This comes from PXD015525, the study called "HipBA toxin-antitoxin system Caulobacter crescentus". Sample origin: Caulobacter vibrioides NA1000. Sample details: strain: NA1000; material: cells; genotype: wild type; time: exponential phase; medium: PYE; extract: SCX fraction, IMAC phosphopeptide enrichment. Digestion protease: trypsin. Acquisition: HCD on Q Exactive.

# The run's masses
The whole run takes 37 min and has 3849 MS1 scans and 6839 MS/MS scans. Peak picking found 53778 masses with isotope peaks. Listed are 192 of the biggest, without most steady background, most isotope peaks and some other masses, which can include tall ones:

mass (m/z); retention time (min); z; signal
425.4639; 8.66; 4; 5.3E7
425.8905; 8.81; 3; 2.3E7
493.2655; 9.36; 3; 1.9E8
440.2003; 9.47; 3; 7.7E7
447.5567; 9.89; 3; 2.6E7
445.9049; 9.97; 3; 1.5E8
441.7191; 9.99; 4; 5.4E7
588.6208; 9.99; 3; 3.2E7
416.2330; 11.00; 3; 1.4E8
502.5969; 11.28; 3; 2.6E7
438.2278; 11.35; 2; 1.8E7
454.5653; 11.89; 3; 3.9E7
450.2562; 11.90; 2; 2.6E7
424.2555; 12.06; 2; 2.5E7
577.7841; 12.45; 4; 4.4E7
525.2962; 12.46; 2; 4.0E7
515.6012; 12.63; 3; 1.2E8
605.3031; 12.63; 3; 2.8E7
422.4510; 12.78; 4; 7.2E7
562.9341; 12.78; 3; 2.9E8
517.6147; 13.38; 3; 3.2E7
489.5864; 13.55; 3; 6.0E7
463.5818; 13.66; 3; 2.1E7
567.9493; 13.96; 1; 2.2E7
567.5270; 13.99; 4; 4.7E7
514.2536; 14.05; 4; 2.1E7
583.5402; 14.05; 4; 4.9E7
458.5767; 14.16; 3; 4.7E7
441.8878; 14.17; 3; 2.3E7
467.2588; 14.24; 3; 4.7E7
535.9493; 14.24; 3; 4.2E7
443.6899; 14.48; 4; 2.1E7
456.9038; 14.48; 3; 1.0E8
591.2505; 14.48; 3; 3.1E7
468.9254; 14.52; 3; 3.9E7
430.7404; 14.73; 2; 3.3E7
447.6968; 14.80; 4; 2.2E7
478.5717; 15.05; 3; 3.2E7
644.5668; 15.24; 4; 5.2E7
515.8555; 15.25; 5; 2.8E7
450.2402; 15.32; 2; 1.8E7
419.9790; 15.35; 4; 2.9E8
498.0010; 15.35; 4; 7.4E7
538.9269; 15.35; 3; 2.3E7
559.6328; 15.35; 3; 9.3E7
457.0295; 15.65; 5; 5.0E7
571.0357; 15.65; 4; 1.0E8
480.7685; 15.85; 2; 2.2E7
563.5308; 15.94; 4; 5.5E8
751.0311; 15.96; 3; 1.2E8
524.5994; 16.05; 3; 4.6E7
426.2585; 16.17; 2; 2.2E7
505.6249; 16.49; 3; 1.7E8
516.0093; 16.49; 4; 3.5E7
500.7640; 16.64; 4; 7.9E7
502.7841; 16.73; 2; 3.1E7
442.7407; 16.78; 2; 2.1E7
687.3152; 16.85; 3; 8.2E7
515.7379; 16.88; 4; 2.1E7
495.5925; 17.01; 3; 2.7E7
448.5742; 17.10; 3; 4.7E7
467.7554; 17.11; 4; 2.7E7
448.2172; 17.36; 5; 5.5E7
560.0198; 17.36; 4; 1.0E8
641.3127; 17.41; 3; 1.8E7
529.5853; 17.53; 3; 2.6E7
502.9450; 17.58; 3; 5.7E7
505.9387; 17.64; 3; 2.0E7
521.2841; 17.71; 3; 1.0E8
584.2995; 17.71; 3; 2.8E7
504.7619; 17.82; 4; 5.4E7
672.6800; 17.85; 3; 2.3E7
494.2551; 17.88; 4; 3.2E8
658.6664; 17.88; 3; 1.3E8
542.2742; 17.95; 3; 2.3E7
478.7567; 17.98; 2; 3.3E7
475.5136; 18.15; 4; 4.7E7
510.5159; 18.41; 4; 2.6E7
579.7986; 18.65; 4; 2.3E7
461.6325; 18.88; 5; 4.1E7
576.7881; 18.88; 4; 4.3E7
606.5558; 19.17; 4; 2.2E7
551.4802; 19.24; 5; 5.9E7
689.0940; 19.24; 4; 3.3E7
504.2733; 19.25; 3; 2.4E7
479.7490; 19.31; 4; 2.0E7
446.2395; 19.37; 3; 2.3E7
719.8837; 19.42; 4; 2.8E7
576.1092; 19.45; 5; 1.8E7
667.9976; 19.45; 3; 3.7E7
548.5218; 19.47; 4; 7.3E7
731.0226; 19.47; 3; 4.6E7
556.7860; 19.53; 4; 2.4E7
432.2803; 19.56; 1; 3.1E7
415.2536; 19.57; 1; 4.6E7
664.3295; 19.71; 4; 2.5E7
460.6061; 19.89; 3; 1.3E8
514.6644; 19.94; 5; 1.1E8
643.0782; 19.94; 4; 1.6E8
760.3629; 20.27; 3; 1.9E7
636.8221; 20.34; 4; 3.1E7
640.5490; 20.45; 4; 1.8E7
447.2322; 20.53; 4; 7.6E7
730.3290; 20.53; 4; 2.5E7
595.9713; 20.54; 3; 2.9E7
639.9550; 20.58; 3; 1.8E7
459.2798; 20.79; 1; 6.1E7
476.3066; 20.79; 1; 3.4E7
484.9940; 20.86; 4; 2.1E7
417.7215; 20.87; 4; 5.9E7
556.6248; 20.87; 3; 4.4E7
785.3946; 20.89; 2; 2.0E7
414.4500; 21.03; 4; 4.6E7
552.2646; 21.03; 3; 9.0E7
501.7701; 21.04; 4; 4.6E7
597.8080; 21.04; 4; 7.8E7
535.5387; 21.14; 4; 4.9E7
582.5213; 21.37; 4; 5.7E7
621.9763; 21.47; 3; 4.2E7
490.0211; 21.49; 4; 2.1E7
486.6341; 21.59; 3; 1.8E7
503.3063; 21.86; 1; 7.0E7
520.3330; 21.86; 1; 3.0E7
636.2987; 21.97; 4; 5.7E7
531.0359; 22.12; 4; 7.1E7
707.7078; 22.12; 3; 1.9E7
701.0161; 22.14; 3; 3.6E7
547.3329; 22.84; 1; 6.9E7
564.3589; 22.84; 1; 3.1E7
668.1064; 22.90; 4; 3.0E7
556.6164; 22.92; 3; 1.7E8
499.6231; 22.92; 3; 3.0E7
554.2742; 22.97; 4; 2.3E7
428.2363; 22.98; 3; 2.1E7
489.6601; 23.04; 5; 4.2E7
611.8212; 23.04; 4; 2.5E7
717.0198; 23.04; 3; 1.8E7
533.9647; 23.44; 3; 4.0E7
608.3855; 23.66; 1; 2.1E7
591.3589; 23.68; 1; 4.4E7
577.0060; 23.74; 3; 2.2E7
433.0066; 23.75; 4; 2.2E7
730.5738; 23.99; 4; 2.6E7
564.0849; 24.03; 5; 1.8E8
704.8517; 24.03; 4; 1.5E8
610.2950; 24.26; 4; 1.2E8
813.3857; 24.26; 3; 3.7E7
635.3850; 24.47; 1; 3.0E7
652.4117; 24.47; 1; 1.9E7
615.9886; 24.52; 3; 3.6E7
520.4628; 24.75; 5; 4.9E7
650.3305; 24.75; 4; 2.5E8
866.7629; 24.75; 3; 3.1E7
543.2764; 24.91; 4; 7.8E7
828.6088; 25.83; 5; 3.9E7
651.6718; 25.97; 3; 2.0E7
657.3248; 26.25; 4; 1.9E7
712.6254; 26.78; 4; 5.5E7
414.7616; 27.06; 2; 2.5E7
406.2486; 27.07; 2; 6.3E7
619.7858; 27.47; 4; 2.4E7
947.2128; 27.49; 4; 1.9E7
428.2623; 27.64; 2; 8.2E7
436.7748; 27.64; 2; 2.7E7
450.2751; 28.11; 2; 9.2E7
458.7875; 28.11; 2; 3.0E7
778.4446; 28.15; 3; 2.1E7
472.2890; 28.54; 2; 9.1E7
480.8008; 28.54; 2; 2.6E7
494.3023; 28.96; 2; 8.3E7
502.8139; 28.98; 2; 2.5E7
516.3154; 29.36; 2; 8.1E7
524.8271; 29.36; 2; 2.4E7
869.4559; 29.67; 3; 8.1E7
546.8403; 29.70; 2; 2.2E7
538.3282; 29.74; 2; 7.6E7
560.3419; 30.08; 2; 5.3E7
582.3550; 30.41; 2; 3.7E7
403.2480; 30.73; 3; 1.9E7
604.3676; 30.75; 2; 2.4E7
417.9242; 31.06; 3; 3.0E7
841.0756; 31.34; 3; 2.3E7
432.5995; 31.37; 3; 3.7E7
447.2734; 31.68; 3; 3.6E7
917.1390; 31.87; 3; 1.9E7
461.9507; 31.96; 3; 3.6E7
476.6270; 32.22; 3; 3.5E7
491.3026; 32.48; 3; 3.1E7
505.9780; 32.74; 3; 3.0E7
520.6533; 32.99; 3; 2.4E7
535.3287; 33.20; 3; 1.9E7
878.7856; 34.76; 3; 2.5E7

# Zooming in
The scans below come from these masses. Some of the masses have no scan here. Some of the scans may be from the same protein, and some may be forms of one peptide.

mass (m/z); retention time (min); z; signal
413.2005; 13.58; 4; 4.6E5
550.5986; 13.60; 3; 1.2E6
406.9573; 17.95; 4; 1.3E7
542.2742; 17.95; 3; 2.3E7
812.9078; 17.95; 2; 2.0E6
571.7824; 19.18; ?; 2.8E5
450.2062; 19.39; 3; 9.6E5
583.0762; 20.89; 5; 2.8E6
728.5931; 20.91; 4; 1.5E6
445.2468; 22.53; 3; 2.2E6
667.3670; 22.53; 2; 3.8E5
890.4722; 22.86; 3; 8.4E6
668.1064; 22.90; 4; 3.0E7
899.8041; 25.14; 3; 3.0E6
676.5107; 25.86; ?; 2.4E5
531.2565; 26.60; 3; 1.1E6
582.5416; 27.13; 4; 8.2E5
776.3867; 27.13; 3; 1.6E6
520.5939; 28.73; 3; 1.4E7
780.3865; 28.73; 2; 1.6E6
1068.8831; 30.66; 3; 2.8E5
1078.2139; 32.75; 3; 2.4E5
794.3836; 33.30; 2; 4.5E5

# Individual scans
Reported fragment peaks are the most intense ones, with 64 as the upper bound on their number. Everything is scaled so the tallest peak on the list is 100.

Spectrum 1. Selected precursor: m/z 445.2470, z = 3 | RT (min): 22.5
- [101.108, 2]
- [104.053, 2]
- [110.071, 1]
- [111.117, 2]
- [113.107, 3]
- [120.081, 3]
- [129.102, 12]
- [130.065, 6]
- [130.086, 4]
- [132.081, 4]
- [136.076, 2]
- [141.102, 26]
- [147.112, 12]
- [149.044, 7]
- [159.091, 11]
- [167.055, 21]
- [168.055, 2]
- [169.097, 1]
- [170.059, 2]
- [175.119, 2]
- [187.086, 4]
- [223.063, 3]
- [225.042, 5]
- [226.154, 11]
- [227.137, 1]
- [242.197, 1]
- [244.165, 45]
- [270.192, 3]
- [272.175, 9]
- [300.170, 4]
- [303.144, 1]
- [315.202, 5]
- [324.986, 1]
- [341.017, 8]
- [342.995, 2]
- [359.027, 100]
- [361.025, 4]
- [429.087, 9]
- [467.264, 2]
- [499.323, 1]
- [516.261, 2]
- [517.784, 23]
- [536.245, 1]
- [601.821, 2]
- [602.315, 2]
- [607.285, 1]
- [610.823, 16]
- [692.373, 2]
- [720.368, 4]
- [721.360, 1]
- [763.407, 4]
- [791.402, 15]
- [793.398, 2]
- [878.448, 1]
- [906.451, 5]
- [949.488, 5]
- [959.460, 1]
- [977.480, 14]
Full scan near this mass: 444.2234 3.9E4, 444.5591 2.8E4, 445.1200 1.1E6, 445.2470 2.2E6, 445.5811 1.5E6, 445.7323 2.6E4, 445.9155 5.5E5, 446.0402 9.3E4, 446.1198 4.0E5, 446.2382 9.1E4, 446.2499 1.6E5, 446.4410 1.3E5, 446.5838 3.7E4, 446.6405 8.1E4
ID: IWTYRDALAPK
ID confidence: near certain, 99%
Marked peaks: {"immonium K": 101.108, "y1-H2O": 129.102, "y1-NH3": 130.086, "immonium Y": 136.076, "y1": 147.112, "immonium W": 159.091, "y2-H2O": 226.154, "y2-NH3": 227.137, "y2": 244.165, "a2": 272.175, "b2": 300.170, "y3": 315.202, "y8++": 467.264, "y5": 499.323, "y9++": 517.784, "internal TYRD": 536.245, "y10-H2O++": 601.821, "y10-NH3++": 602.315, "y10++": 610.823, "a7": 878.448, "b7": 906.451}

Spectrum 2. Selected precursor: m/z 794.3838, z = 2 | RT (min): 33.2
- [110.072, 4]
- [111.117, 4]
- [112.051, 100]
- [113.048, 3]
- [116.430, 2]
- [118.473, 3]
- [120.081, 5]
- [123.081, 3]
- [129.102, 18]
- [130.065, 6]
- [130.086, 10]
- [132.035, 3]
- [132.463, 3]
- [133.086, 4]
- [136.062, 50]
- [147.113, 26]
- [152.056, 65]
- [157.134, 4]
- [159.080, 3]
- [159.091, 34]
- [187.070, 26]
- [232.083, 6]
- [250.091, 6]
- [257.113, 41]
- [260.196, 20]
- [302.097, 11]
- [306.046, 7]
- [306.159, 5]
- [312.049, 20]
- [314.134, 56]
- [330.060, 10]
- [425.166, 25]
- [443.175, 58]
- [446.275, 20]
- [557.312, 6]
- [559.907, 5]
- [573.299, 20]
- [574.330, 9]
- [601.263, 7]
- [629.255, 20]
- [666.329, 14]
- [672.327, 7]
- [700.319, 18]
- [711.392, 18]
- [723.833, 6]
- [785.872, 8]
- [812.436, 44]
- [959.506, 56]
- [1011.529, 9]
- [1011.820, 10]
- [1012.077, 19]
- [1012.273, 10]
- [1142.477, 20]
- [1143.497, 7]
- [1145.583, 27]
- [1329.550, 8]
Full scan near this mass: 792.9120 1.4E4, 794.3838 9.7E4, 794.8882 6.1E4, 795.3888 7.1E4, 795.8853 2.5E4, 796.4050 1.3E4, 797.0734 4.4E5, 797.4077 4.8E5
ID: (+27.99)-IDGEWFTHQWLK
ID confidence: very likely, 90%
Marked peaks: {"immonium H": 110.072, "immonium F": 120.081, "y1-H2O": 129.102, "y1-NH3": 130.086, "y1": 147.113, "immonium W": 159.091, "internal GE": 187.070, "b2": 257.113, "y2": 260.196, "internal DGE": 302.097, "b3": 314.134, "b4-H2O": 425.166, "b4": 443.175, "y3": 446.275, "y4-NH3": 557.312, "y8++": 573.299, "y4": 574.330, "a5": 601.263, "b5": 629.255, "y10++": 666.329, "y5": 711.392, "p-NH3++": 785.872, "y6": 812.436, "y7": 959.506, "b9": 1142.477, "y8": 1145.583}

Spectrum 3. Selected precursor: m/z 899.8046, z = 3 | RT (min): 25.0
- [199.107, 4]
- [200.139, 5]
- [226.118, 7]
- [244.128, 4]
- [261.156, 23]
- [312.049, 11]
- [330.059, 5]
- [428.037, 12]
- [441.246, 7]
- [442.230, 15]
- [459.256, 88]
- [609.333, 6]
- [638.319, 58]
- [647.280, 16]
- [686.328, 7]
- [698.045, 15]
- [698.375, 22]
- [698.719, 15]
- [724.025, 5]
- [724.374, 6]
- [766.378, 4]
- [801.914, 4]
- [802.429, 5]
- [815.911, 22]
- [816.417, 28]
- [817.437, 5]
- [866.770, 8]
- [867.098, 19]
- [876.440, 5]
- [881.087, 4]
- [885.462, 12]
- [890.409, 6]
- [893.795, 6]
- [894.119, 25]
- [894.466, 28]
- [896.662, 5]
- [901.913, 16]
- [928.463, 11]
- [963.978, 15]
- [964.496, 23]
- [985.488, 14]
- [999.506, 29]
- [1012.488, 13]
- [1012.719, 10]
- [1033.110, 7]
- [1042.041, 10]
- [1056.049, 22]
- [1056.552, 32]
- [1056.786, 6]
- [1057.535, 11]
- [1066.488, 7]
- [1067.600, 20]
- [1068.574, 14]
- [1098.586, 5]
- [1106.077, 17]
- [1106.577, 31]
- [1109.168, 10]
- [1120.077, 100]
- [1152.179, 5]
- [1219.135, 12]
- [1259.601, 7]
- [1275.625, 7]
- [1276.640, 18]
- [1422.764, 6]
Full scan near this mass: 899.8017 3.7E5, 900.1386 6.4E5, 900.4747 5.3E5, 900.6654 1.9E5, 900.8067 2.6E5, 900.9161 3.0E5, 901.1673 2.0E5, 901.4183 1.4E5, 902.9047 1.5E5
ID: (+27.99)-TLTFDRERLDQQVPGAAALQPTNK
ID confidence: long shot, 25%
Marked peaks: {"internal PT": 199.107, "internal QP": 226.118, "y2-NH3": 244.128, "y2": 261.156, "y4-H2O": 441.246, "y4-NH3": 442.230, "y4": 459.256, "b10++": 638.319, "b12++": 766.378, "b13++": 815.911, "b13++ M+1": 816.417, "y16-NH3++": 817.437, "p-H2O+++": 893.795, "p-NH3+++": 894.119, "b16++": 928.463, "b17++": 963.978, "b18++": 999.506, "b19++": 1056.049, "b19++ M+1": 1056.552, "b20++": 1120.077, "b22++": 1219.135, "b10": 1275.625, "y14": 1422.764}

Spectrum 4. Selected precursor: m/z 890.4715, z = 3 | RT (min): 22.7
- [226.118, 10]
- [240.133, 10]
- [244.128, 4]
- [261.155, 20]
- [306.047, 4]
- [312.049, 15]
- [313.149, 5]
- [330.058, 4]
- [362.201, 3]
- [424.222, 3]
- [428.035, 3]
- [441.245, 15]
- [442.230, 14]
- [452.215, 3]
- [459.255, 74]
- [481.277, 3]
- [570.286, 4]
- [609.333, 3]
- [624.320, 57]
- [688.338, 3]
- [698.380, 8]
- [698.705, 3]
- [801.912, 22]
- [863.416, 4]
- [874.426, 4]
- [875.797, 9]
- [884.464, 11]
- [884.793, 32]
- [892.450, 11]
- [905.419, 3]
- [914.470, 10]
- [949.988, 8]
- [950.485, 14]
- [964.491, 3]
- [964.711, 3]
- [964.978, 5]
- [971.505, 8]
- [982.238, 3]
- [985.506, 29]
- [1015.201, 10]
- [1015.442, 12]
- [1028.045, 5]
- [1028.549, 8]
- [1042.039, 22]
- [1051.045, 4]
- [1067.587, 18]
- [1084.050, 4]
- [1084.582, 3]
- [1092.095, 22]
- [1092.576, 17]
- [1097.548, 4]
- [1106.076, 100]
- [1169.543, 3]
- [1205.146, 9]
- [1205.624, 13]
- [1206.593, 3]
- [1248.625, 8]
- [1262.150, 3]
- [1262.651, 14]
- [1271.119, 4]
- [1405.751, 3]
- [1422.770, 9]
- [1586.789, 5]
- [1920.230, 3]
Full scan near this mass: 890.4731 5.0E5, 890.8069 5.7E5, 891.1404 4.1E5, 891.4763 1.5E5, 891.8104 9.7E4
ID: TLTFDRERLDQQVPGAAALQPTNK
ID confidence: very likely, 90%
Marked peaks: {"internal QP": 226.118, "y2-NH3": 244.128, "y2": 261.155, "internal PTN": 313.149, "y3": 362.201, "y4-H2O": 441.245, "y4-NH3": 442.230, "y4": 459.255, "internal PGAAAL": 481.277, "y5-NH3": 570.286, "b10++": 624.320, "b13++": 801.912, "b7": 863.416, "p-H2O+++": 884.464, "p-NH3+++": 884.793, "b16++": 914.470, "b17++": 949.988, "b17++ M+1": 950.485, "b18++": 985.506, "b19++": 1042.039, "y11": 1067.587, "b20++": 1106.076, "b23++": 1262.150, "y14-NH3": 1405.751, "y14": 1422.770}

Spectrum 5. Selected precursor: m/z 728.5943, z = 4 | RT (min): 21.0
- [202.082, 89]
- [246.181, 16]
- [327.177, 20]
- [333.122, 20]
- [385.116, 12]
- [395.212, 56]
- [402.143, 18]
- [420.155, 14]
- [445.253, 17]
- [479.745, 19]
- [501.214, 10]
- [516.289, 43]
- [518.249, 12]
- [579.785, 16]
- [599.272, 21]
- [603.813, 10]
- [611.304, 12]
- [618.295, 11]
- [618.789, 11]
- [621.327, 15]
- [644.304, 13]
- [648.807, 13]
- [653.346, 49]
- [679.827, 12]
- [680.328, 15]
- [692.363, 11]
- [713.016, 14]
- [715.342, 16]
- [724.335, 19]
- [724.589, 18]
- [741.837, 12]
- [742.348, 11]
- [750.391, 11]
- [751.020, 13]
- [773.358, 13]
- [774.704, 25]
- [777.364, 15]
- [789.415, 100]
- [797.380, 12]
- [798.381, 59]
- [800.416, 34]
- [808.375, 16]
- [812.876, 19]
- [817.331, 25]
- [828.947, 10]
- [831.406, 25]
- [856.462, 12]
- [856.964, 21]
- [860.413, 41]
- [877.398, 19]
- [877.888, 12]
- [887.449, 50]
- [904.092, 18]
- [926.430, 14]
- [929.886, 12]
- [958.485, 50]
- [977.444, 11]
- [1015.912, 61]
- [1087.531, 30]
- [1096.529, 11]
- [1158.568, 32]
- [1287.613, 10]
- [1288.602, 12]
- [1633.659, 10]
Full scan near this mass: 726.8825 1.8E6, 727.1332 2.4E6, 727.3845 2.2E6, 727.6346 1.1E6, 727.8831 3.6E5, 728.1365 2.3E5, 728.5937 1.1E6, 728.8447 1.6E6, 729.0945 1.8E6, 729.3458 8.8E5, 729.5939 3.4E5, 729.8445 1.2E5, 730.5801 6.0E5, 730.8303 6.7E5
ID: SNMSVAADRHGAVADAAEAEASFHAQAAR
ID confidence: near certain, 99%
Marked peaks: {"b2": 202.082, "y6++": 327.177, "b3": 333.122, "b4-H2O": 402.143, "b4": 420.155, "y4": 445.253, "y9++": 479.745, "b5-H2O": 501.214, "y5": 516.289, "y11++": 579.785, "b12++": 599.272, "y12++": 644.304, "b13++": 648.807, "y6": 653.346, "y13++": 679.827, "y13++ M+1": 680.328, "y14++": 715.342, "p-NH3++++": 724.335, "p-NH3++++ M+1": 724.589, "b15++": 741.837, "y22+++": 751.020, "y23+++": 774.704, "b16++": 777.364, "y24+++": 798.381, "y7": 800.416, "y16++": 808.375, "b17++": 812.876, "y25+++": 831.406, "y26+++": 860.413, "b18++": 877.398, "y8": 887.449, "y27+++": 904.092, "y9": 958.485, "b20++": 977.444, "y10": 1087.531, "y11": 1158.568, "y12": 1287.613}

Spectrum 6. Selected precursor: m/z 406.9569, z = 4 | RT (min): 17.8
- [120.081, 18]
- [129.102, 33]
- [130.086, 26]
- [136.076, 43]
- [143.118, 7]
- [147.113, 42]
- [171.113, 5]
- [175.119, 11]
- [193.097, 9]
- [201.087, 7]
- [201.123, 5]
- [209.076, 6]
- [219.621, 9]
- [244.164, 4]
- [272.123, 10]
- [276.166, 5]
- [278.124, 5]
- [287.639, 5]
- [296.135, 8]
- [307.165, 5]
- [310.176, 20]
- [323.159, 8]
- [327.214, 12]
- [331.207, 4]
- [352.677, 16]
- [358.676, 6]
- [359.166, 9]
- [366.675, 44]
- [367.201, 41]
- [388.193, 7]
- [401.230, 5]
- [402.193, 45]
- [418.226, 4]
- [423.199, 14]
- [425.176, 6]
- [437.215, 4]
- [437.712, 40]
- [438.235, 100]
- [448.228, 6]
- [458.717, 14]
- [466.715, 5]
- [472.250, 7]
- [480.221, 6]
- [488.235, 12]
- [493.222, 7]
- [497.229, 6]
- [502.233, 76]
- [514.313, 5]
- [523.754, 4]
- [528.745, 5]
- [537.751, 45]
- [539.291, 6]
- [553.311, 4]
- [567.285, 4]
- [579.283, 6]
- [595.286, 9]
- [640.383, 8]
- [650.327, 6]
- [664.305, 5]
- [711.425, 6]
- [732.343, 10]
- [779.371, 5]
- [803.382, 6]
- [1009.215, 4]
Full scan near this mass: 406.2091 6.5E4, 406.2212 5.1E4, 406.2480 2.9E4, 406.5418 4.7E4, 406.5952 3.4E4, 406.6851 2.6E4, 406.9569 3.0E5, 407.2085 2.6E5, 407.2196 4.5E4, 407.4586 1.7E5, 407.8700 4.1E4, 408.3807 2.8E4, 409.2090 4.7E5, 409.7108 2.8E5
ID: ASHEGIHAAEAIAGYK
ID confidence: near certain, 99%
Marked peaks: {"y1-H2O": 129.102, "y1-NH3": 130.086, "immonium Y": 136.076, "internal GI-CO": 143.118, "y1": 147.113, "internal GI": 171.113, "internal AE": 201.087, "y4++": 219.621, "internal AAE": 272.123, "y5++": 276.166, "b3-H2O": 278.124, "b3": 296.135, "y2": 310.176, "b7++": 366.675, "y3": 367.201, "b8++": 402.193, "b4": 425.176, "internal HEGI": 437.215, "b9++": 437.712, "y4": 438.235, "b10-H2O++": 493.222, "b10++": 502.233, "b11-H2O++": 528.745, "b11++": 537.751, "a6": 567.285, "b6": 595.286, "b7": 732.343, "b8": 803.382}

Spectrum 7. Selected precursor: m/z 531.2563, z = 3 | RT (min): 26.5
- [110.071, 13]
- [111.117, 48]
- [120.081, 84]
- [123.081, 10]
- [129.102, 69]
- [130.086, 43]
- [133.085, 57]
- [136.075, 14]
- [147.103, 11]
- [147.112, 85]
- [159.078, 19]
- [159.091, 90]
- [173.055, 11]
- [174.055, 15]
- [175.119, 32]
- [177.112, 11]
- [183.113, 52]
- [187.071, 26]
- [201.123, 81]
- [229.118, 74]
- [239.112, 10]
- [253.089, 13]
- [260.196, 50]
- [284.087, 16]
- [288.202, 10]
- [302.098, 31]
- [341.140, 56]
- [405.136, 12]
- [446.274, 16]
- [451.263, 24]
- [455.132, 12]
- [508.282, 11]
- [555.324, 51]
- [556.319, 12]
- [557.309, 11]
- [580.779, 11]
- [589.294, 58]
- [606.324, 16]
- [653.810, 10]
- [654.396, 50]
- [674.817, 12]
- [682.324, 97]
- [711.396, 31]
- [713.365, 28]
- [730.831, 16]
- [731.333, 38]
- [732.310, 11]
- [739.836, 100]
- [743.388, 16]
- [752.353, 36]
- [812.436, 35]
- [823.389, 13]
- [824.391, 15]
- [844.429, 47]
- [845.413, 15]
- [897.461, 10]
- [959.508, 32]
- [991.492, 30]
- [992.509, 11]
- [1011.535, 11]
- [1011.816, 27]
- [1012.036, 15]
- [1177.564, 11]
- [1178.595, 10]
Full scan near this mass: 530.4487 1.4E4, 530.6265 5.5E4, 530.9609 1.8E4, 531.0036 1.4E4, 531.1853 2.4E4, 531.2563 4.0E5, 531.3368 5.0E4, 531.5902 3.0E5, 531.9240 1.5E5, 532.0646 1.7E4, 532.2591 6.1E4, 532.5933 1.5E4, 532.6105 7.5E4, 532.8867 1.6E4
Against scan 2, this peptide measures about 3.99 Da heavier. Recurring here: scan 2's y1, y2, y3, y5, y6 and y7.
ID: IDGEW(+31.99)FTHQWLK
ID confidence: likely, 70%
Also possible: IDGEWFTHQW(+31.99)LK, long shot, 10%
Marked peaks, assuming the first: {"immonium H": 110.071, "immonium F": 120.081, "y1-H2O": 129.102, "y1-NH3": 130.086, "y1": 147.112, "internal GE-CO": 159.078, "immonium W": 159.091, "internal DG": 173.055, "internal GE": 187.071, "a2": 201.123, "b2": 229.118, "internal TH": 239.112, "y2": 260.196, "internal DGE-H2O": 284.087, "internal DGE": 302.098, "internal GEW(+31.99)": 405.136, "y3": 446.274, "y4-H2O": 556.319, "y4-NH3": 557.309, "y8-NH3++": 580.779, "y8++": 589.294, "y9++": 653.810, "y10++": 682.324, "y5": 711.396, "y11-H2O++": 730.831, "y11-NH3++": 731.333, "y11++": 739.836, "y6": 812.436, "y7": 959.508, "y8": 1177.564}

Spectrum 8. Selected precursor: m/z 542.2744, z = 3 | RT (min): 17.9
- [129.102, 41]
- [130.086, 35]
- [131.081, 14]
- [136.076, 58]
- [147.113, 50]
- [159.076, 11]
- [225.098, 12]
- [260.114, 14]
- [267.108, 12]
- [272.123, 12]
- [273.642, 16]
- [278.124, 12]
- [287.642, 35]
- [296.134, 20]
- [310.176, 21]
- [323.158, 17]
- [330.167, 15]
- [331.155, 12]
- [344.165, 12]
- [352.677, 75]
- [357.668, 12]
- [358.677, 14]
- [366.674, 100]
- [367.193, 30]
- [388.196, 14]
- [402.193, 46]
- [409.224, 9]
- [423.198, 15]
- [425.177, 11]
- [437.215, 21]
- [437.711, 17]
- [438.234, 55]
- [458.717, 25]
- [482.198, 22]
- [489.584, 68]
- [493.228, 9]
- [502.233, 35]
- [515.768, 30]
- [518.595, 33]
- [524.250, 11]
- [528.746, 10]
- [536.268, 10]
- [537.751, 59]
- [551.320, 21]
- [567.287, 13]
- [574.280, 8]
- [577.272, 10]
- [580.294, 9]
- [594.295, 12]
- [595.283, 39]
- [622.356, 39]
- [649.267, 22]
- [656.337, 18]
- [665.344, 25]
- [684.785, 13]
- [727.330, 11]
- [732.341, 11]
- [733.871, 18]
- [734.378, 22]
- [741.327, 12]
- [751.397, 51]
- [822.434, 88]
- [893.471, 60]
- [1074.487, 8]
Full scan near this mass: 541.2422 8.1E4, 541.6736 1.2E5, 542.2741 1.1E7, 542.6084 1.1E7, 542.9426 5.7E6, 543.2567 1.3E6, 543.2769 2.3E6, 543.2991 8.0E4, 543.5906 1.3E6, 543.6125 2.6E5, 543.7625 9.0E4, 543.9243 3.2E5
Same neutral mass as scan 6, at another charge and at about the same time. The peaks in common include scan 6's b8++, b9++, b10++, b11++, y1, y2, y3 and y4.
ID: ASHEGIHAAEAIAGYK
ID confidence: near certain, 99%
Marked peaks: {"y1-H2O": 129.102, "y1-NH3": 130.086, "a2": 131.081, "immonium Y": 136.076, "y1": 147.113, "b2": 159.076, "internal SH": 225.098, "internal HE": 267.108, "internal AAE": 272.123, "b3-H2O": 278.124, "b3": 296.134, "y2": 310.176, "b7-H2O++": 357.668, "b7++": 366.674, "y3": 367.193, "b8++": 402.193, "b4": 425.177, "internal HEGI": 437.215, "b9++": 437.711, "y4": 438.234, "b5": 482.198, "y14+++": 489.584, "b10-H2O++": 493.228, "b10++": 502.233, "y10++": 515.768, "y15+++": 518.595, "b11-H2O++": 528.746, "p-H2O+++": 536.268, "b11++": 537.751, "y5": 551.320, "a6": 567.287, "b6-H2O": 577.272, "b12++": 594.295, "b6": 595.283, "y6": 622.356, "y13-H2O++": 656.337, "y13++": 665.344, "b7": 732.341, "y14++": 733.871, "y7-NH3": 734.378, "y7": 751.397, "y8": 822.434, "y9": 893.471, "b11": 1074.487}

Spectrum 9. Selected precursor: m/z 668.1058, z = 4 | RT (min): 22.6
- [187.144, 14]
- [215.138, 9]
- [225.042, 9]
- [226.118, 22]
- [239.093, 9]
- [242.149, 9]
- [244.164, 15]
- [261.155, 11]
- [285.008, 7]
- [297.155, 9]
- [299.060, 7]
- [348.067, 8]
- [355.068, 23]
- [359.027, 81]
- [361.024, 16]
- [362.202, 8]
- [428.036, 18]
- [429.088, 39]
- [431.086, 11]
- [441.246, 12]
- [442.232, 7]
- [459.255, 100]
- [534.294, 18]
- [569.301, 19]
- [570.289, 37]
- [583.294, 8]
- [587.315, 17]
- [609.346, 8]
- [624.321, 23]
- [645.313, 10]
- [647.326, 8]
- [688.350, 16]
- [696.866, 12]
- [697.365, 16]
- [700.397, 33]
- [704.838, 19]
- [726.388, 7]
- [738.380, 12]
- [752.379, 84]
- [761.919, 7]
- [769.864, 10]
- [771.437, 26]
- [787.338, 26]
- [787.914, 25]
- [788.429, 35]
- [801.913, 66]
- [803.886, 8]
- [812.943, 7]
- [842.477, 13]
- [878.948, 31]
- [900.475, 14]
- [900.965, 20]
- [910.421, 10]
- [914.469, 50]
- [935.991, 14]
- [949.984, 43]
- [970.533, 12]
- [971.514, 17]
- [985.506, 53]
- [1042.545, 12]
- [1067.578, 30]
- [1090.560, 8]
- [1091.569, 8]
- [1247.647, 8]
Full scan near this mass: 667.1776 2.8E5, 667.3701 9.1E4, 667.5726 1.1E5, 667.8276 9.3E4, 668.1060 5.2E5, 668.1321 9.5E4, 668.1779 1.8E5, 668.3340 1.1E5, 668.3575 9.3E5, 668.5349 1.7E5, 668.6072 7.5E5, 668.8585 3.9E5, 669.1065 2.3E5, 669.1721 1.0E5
Same neutral mass as scan 4, in a different charge state and at about the same time. Recurring here: scan 4's b13++, b16++, b17++, b18++, y2, y3, y4 and y11.
ID: TLTFDRERLDQQVPGAAALQPTNK
ID confidence: near certain, 99%
Marked peaks: {"a2": 187.144, "b2": 215.138, "internal QP": 226.118, "internal LQ": 242.149, "y2": 261.155, "internal PGAA": 297.155, "y3": 362.202, "y4-H2O": 441.246, "y4-NH3": 442.232, "y4": 459.255, "y11++": 534.294, "y5-H2O": 569.301, "y5-NH3": 570.289, "y5": 587.315, "b10++": 624.321, "b11++": 688.350, "y6": 700.397, "b12++": 752.379, "y7": 771.437, "b13++": 801.913, "y8": 842.477, "b15++": 878.948, "b16++": 914.469, "b17++": 949.984, "y10": 970.533, "b18++": 985.506, "y11": 1067.578}

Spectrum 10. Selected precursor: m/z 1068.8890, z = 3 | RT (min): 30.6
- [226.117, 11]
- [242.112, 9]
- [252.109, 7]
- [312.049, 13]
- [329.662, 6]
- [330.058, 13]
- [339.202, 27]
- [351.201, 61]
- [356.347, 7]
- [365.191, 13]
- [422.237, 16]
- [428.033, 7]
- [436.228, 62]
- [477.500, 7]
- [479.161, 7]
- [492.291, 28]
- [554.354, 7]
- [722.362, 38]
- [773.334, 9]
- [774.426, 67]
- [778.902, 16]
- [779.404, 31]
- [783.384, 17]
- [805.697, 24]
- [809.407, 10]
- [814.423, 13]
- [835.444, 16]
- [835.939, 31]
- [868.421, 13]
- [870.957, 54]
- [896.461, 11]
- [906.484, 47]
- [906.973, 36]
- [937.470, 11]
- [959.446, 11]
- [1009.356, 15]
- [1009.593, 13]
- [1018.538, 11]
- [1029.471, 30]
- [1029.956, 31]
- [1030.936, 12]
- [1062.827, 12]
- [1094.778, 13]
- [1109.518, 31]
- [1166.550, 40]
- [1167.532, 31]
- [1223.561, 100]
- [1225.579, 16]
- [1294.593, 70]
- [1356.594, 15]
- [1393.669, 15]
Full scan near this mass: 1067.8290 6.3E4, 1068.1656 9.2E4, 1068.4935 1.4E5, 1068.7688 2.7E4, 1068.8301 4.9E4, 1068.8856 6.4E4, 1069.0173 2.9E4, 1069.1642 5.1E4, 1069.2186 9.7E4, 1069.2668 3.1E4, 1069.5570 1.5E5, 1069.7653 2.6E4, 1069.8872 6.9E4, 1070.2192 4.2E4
ID: NHLAPQIPTPSASELLAAVAGGGDQSTQAAFGK
ID confidence: very likely, 90%
Marked peaks: {"internal PQ": 226.117, "b2": 252.109, "internal PQI": 339.202, "y3": 351.201, "b3": 365.191, "y4": 422.237, "b4": 436.228, "b14++": 722.362, "b7": 774.426, "b15++": 778.902, "y8": 809.407, "b16++": 835.444, "b16++ M+1": 835.939, "b17++": 870.957, "b18++": 906.484, "y9": 937.470, "y11": 1109.518, "y12": 1166.550, "y13": 1223.561, "y14": 1294.593, "y15": 1393.669}

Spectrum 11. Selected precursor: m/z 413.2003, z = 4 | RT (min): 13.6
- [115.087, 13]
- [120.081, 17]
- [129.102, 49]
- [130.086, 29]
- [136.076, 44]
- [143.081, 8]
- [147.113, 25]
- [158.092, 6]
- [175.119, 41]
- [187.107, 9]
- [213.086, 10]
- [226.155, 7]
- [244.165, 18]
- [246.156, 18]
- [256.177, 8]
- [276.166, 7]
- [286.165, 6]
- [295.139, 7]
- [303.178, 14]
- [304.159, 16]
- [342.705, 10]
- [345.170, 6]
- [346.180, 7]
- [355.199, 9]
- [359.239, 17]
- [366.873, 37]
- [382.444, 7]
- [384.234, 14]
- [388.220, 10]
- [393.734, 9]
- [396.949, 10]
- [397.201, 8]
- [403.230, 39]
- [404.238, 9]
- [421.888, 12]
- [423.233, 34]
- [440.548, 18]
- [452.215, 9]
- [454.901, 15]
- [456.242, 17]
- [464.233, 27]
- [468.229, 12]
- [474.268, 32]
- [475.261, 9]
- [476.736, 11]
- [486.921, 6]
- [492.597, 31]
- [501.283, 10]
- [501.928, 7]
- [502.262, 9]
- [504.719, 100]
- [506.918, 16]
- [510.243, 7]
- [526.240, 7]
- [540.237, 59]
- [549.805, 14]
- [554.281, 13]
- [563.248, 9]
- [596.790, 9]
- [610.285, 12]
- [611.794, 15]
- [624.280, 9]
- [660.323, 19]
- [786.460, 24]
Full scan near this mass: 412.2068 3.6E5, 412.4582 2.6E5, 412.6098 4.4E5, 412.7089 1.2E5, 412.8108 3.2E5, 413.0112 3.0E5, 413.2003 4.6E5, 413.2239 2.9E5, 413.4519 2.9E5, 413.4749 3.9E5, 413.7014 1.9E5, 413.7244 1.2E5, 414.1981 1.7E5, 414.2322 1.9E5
ID: RMGYGDRGDAPAVER
ID confidence: near certain, 99%
Marked peaks: {"immonium Y": 136.076, "y1-NH3": 158.092, "y1": 175.119, "y5++": 286.165, "y2": 304.159, "b3": 345.170, "y3": 403.230, "y4": 474.268, "b9++": 504.719, "b10++": 540.237, "b12++": 624.280}

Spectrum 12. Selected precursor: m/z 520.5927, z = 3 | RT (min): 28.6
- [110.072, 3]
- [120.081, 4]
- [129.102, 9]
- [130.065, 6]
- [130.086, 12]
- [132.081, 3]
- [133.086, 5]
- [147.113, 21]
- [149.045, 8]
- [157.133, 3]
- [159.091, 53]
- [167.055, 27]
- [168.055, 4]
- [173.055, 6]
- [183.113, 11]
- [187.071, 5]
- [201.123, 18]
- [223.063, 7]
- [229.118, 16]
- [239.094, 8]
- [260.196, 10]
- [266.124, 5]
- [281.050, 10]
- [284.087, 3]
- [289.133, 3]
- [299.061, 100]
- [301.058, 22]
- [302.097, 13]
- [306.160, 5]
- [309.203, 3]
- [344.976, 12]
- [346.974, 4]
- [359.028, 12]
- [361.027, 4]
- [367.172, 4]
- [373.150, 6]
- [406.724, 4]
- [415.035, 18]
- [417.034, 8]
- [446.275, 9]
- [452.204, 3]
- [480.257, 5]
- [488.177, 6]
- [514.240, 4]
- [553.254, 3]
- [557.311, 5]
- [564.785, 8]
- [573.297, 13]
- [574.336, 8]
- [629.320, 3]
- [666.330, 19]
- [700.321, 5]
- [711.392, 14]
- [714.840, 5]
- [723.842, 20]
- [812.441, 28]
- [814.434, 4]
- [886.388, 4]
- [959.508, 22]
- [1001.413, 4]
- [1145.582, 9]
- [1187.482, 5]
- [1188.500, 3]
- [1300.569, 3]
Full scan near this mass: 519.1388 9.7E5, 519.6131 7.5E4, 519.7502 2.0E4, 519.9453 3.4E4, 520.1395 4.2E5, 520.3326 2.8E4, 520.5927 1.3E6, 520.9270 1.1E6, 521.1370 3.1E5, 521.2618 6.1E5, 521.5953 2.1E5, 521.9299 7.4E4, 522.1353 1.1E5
Against scan 2, this peptide measures about 28.00 Da lighter. Shared peaks include scan 2's y3, y4, y5, y6, y7, y8, y8++ and y10++. Moved by the same mass: scan 2's b2 to 229.118.
ID: IDGEWFTHQWLK
ID confidence: near certain, 99%
Marked peaks: {"immonium H": 110.072, "immonium F": 120.081, "y1-H2O": 129.102, "y1-NH3": 130.086, "y1": 147.113, "immonium W": 159.091, "internal DG": 173.055, "internal GE": 187.071, "a2": 201.123, "b2": 229.118, "y2": 260.196, "internal HQ": 266.124, "internal DGE-H2O": 284.087, "internal DGE": 302.097, "internal THQ": 367.172, "internal GEW": 373.150, "y6++": 406.724, "y3": 446.275, "internal HQW": 452.204, "y7++": 480.257, "internal DGEW": 488.177, "internal FTHQ": 514.240, "internal THQW": 553.254, "y4-NH3": 557.311, "y8-NH3++": 564.785, "y8++": 573.297, "y4": 574.336, "y10++": 666.330, "y5": 711.392, "y11-H2O++": 714.840, "y11++": 723.842, "y6": 812.441, "y7": 959.508, "y8": 1145.582, "b10": 1300.569}

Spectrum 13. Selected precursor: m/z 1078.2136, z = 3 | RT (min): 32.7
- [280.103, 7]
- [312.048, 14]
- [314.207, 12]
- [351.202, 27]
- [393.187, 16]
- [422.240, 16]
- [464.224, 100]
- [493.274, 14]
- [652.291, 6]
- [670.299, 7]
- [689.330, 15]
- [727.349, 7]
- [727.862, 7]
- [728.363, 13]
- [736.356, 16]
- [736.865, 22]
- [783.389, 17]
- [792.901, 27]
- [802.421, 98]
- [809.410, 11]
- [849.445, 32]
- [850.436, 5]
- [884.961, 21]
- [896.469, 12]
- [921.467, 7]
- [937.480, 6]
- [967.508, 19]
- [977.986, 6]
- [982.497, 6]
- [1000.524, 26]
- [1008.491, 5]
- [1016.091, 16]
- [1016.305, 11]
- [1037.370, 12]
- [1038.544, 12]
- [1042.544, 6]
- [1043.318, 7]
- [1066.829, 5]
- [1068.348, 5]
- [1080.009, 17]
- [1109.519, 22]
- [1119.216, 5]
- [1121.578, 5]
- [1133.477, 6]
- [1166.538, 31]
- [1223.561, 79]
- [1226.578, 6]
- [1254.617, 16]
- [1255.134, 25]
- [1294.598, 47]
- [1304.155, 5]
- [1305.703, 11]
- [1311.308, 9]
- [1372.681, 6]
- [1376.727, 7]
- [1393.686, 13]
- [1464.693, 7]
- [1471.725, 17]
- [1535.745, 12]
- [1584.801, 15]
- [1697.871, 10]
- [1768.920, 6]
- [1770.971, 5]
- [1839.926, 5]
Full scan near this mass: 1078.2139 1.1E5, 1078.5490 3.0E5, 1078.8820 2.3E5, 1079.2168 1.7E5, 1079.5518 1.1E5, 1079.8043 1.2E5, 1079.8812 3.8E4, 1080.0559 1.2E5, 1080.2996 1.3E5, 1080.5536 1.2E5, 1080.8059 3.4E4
Compared with scan 10, the neutral mass is about 27.97 Da heavier. The peaks in common include that scan's y4, y8, y9, y11, y12, y13, y14 and y15. Moved by the same mass, divided by the ion's charge: scan 10's b14++ to 736.356, b15++ to 792.901, b16++ to 849.445, b17++ to 884.961.
ID: (+27.99)-NHLAPQIPTPSASELLAAVAGGGDQSTQAAFGK
ID confidence: toss-up, 60%
Marked peaks: {"b2": 280.103, "y3": 351.202, "b3": 393.187, "y4": 422.240, "b4": 464.224, "y5": 493.274, "b6": 689.330, "b14-H2O++": 727.349, "b14++": 736.356, "b15++": 792.901, "b7": 802.421, "y8": 809.410, "b16++": 849.445, "b17++": 884.961, "y9": 937.480, "b9-H2O": 982.497, "b9": 1000.524, "y11": 1109.519, "y12": 1166.538, "y13": 1223.561, "y14": 1294.598, "y15": 1393.686, "y16": 1464.693, "b14": 1471.725, "y17": 1535.745, "b15": 1584.801, "b16": 1697.871, "b17": 1768.920}

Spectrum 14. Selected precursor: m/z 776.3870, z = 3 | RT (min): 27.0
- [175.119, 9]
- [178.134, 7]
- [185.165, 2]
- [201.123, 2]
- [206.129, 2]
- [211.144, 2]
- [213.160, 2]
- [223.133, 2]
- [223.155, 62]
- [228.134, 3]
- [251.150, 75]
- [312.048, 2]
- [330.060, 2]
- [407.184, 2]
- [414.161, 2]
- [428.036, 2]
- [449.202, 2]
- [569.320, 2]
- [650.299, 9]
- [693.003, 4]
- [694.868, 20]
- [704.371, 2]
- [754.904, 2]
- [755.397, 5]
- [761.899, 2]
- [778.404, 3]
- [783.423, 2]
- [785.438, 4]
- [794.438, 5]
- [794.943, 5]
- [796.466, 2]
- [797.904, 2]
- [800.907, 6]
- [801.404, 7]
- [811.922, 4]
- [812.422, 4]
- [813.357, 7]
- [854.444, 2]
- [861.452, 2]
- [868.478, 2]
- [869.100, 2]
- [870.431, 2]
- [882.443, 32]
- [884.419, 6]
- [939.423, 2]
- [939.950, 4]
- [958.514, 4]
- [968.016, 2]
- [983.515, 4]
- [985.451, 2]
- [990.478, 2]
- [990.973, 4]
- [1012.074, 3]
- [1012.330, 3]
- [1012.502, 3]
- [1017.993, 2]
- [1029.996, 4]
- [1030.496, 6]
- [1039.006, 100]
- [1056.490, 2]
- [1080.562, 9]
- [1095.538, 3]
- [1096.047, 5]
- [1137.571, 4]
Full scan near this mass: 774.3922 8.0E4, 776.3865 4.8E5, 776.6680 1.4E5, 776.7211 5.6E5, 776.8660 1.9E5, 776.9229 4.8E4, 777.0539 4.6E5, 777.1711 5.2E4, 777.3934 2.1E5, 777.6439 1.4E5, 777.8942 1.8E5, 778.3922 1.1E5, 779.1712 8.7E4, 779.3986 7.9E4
ID: HLPTDYPDMGAVERVEQTLR
ID confidence: very likely, 90%
Marked peaks: {"y1": 175.119, "internal LP": 211.144, "a2": 223.155, "internal GAV": 228.134, "b2": 251.150, "y18+++": 693.003, "y12++": 694.868, "y14++": 800.907, "y14++ M+1": 801.404, "y15++": 882.443, "b8": 939.423, "y16++": 939.950, "y17++": 990.478, "y17++ M+1": 990.973, "y18-H2O++": 1029.996, "y18-NH3++": 1030.496, "y18++": 1039.006, "y19++": 1095.538, "y19++ M+1": 1096.047}

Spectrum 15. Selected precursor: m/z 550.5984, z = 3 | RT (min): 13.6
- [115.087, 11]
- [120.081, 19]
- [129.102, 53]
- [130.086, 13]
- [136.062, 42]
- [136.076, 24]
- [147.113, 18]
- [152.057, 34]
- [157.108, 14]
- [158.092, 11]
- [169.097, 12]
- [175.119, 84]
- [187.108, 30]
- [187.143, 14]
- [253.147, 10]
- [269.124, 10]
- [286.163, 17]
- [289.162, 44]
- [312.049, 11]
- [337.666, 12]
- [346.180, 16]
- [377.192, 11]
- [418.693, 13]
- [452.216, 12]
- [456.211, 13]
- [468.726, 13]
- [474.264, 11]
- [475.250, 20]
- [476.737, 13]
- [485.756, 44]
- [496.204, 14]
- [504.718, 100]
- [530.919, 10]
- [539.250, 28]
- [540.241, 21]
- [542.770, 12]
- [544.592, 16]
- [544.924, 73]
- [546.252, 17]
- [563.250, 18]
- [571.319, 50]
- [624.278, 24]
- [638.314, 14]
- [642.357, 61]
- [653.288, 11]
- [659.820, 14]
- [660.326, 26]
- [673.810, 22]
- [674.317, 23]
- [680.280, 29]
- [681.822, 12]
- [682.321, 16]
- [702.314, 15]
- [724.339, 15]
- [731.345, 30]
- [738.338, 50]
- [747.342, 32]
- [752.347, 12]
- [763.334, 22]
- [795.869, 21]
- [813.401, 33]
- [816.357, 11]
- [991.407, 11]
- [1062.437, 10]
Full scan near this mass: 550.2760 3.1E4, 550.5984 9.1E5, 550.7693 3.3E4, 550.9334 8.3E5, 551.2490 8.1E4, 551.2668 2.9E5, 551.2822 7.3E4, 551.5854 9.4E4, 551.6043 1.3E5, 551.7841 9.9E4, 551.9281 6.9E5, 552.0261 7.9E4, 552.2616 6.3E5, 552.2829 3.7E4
The same neutral mass as scan 11, in a different charge state and at about the same time. Shared peaks include that scan's b9++, b10++, b12++, y1, y4 and y5++.
ID: RMGYGDRGDAPAVER
ID confidence: near certain, 99%
Marked peaks: {"immonium Y": 136.076, "y1-H2O": 157.108, "y1-NH3": 158.092, "internal AP": 169.097, "y1": 175.119, "y5++": 286.163, "b7++": 418.693, "y4": 474.264, "y9++": 485.756, "b9-NH3++": 496.204, "b9++": 504.718, "b10++": 540.241, "p-H2O+++": 544.592, "p-NH3+++": 544.924, "y5": 571.319, "b12++": 624.278, "y6": 642.357, "b13++": 673.810, "b13++ M+1": 674.317, "b6": 680.280, "y13++": 681.822, "y13++ M+1": 682.321, "b14++": 738.338, "y14++": 747.342, "b9-NH3": 991.407, "b10-NH3": 1062.437}

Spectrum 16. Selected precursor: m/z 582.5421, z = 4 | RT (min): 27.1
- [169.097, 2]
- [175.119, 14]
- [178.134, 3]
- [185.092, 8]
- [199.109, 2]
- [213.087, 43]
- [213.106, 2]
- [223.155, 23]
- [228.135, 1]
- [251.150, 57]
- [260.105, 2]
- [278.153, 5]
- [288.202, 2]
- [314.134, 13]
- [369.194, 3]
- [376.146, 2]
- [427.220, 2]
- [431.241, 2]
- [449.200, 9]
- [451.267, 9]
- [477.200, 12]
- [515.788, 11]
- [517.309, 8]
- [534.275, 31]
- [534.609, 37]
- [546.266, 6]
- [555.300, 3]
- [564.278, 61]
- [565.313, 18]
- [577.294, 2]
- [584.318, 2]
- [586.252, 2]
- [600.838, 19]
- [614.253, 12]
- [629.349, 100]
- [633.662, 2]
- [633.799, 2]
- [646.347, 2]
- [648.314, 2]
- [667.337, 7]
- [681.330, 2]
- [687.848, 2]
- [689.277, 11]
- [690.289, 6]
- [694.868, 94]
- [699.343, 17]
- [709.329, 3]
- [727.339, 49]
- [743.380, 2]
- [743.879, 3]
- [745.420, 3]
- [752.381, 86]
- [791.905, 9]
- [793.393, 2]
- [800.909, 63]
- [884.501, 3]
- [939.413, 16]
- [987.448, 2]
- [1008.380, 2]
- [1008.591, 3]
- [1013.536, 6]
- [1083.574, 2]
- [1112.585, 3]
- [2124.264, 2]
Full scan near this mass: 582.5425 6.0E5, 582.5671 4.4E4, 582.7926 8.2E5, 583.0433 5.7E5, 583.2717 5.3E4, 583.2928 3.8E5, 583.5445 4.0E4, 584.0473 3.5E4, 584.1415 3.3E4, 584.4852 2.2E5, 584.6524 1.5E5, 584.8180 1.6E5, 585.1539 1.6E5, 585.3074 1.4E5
The same neutral mass as scan 14, in a different charge state and at about the same time. Shared peaks include scan 14's b2, b8, y1, y12++ and y14++.
ID: HLPTDYPDMGAVERVEQTLR
ID confidence: near certain, 99%
Marked peaks: {"y1": 175.119, "internal PD-CO": 185.092, "internal PT": 199.109, "internal PD": 213.087, "a2": 223.155, "internal GAV": 228.135, "b2": 251.150, "internal MGA": 260.105, "y2": 288.202, "internal PTD": 314.134, "internal LPTD": 427.220, "b4-H2O": 431.241, "y7++": 451.267, "internal PTDY": 477.200, "y8++": 515.788, "y4": 517.309, "y14+++": 534.275, "y14+++ M+1": 534.609, "b5-H2O": 546.266, "b5": 564.278, "y10++": 600.838, "y11++": 629.349, "y5": 646.347, "internal PTDYPD": 689.277, "y12++": 694.868, "a6": 699.343, "b6-H2O": 709.329, "b6": 727.339, "y13-H2O++": 743.380, "y13-H2O++ M+1": 743.879, "y6": 745.420, "y13++": 752.381, "y14-H2O++": 791.905, "y14++": 800.909, "y7-NH3": 884.501, "b8": 939.413, "y8-NH3": 1013.536}

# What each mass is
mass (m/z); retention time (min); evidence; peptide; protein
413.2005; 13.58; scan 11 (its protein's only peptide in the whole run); RMGYGDRGDAPAVER; glnD (rests on one peptide)
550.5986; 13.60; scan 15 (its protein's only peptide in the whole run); RMGYGDRGDAPAVER; glnD (rests on one peptide)
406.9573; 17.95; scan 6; ASHEGIHAAEAIAGYK; Dihydrolipoyl dehydrogenase (A0A0H3C955)
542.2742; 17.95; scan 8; ASHEGIHAAEAIAGYK; Dihydrolipoyl dehydrogenase (A0A0H3C955)
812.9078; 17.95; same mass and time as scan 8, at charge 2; ASHEGIHAAEAIAGYK; Dihydrolipoyl dehydrogenase (A0A0H3C955)
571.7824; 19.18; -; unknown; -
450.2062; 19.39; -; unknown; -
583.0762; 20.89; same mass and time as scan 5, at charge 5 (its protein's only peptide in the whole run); SNMSVAADRHGAVADAAEAEASFHAQAAR; ASC-1 homology domain protein (A0A0H3C5L6) (rests on one peptide)
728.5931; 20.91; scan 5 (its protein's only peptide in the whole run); SNMSVAADRHGAVADAAEAEASFHAQAAR; ASC-1 homology domain protein (A0A0H3C5L6) (rests on one peptide)
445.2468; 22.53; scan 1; IWTYRDALAPK; Dihydrolipoyl dehydrogenase (A0A0H3C955)
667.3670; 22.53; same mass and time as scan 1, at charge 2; IWTYRDALAPK; Dihydrolipoyl dehydrogenase (A0A0H3C955)
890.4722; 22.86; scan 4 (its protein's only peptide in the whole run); TLTFDRERLDQQVPGAAALQPTNK; OmpH-like outer membrane protein (A0A0H3C992) (rests on one peptide)
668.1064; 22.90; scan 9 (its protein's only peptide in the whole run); TLTFDRERLDQQVPGAAALQPTNK; OmpH-like outer membrane protein (A0A0H3C992) (rests on one peptide)
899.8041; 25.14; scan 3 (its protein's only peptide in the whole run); (+27.99)-TLTFDRERLDQQVPGAAALQPTNK (only a guess); OmpH-like outer membrane protein (A0A0H3C992), if the peptide is right (rests on one peptide)
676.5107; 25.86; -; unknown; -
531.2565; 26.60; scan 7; IDGEW(+31.99)FTHQWLK (uncertain); dapD, if the peptide is right
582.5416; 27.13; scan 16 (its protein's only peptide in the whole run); HLPTDYPDMGAVERVEQTLR; Phospho-2-dehydro-3-deoxyheptonate aldolase (A0A0H3CBY3) (rests on one peptide)
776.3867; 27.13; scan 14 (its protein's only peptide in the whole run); HLPTDYPDMGAVERVEQTLR; Phospho-2-dehydro-3-deoxyheptonate aldolase (A0A0H3CBY3) (rests on one peptide)
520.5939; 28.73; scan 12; IDGEWFTHQWLK; dapD
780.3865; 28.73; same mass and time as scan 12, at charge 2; IDGEWFTHQWLK; dapD
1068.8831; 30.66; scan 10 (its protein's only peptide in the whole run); NHLAPQIPTPSASELLAAVAGGGDQSTQAAFGK; Pyruvate dehydrogenase E1 component (A0A0H3C7Q0) (rests on one peptide)
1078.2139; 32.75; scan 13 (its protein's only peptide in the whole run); (+27.99)-NHLAPQIPTPSASELLAAVAGGGDQSTQAAFGK (uncertain); Pyruvate dehydrogenase E1 component (A0A0H3C7Q0), if the peptide is right (rests on one peptide)
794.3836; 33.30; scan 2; (+27.99)-IDGEWFTHQWLK; dapD

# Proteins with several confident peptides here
- Scans 1, 6 and 8: 2 peptides of Dihydrolipoyl dehydrogenase (CCNA_01805, A0A0H3C955). These scans cover residues 165-175 and 324-339 of its 466 residues.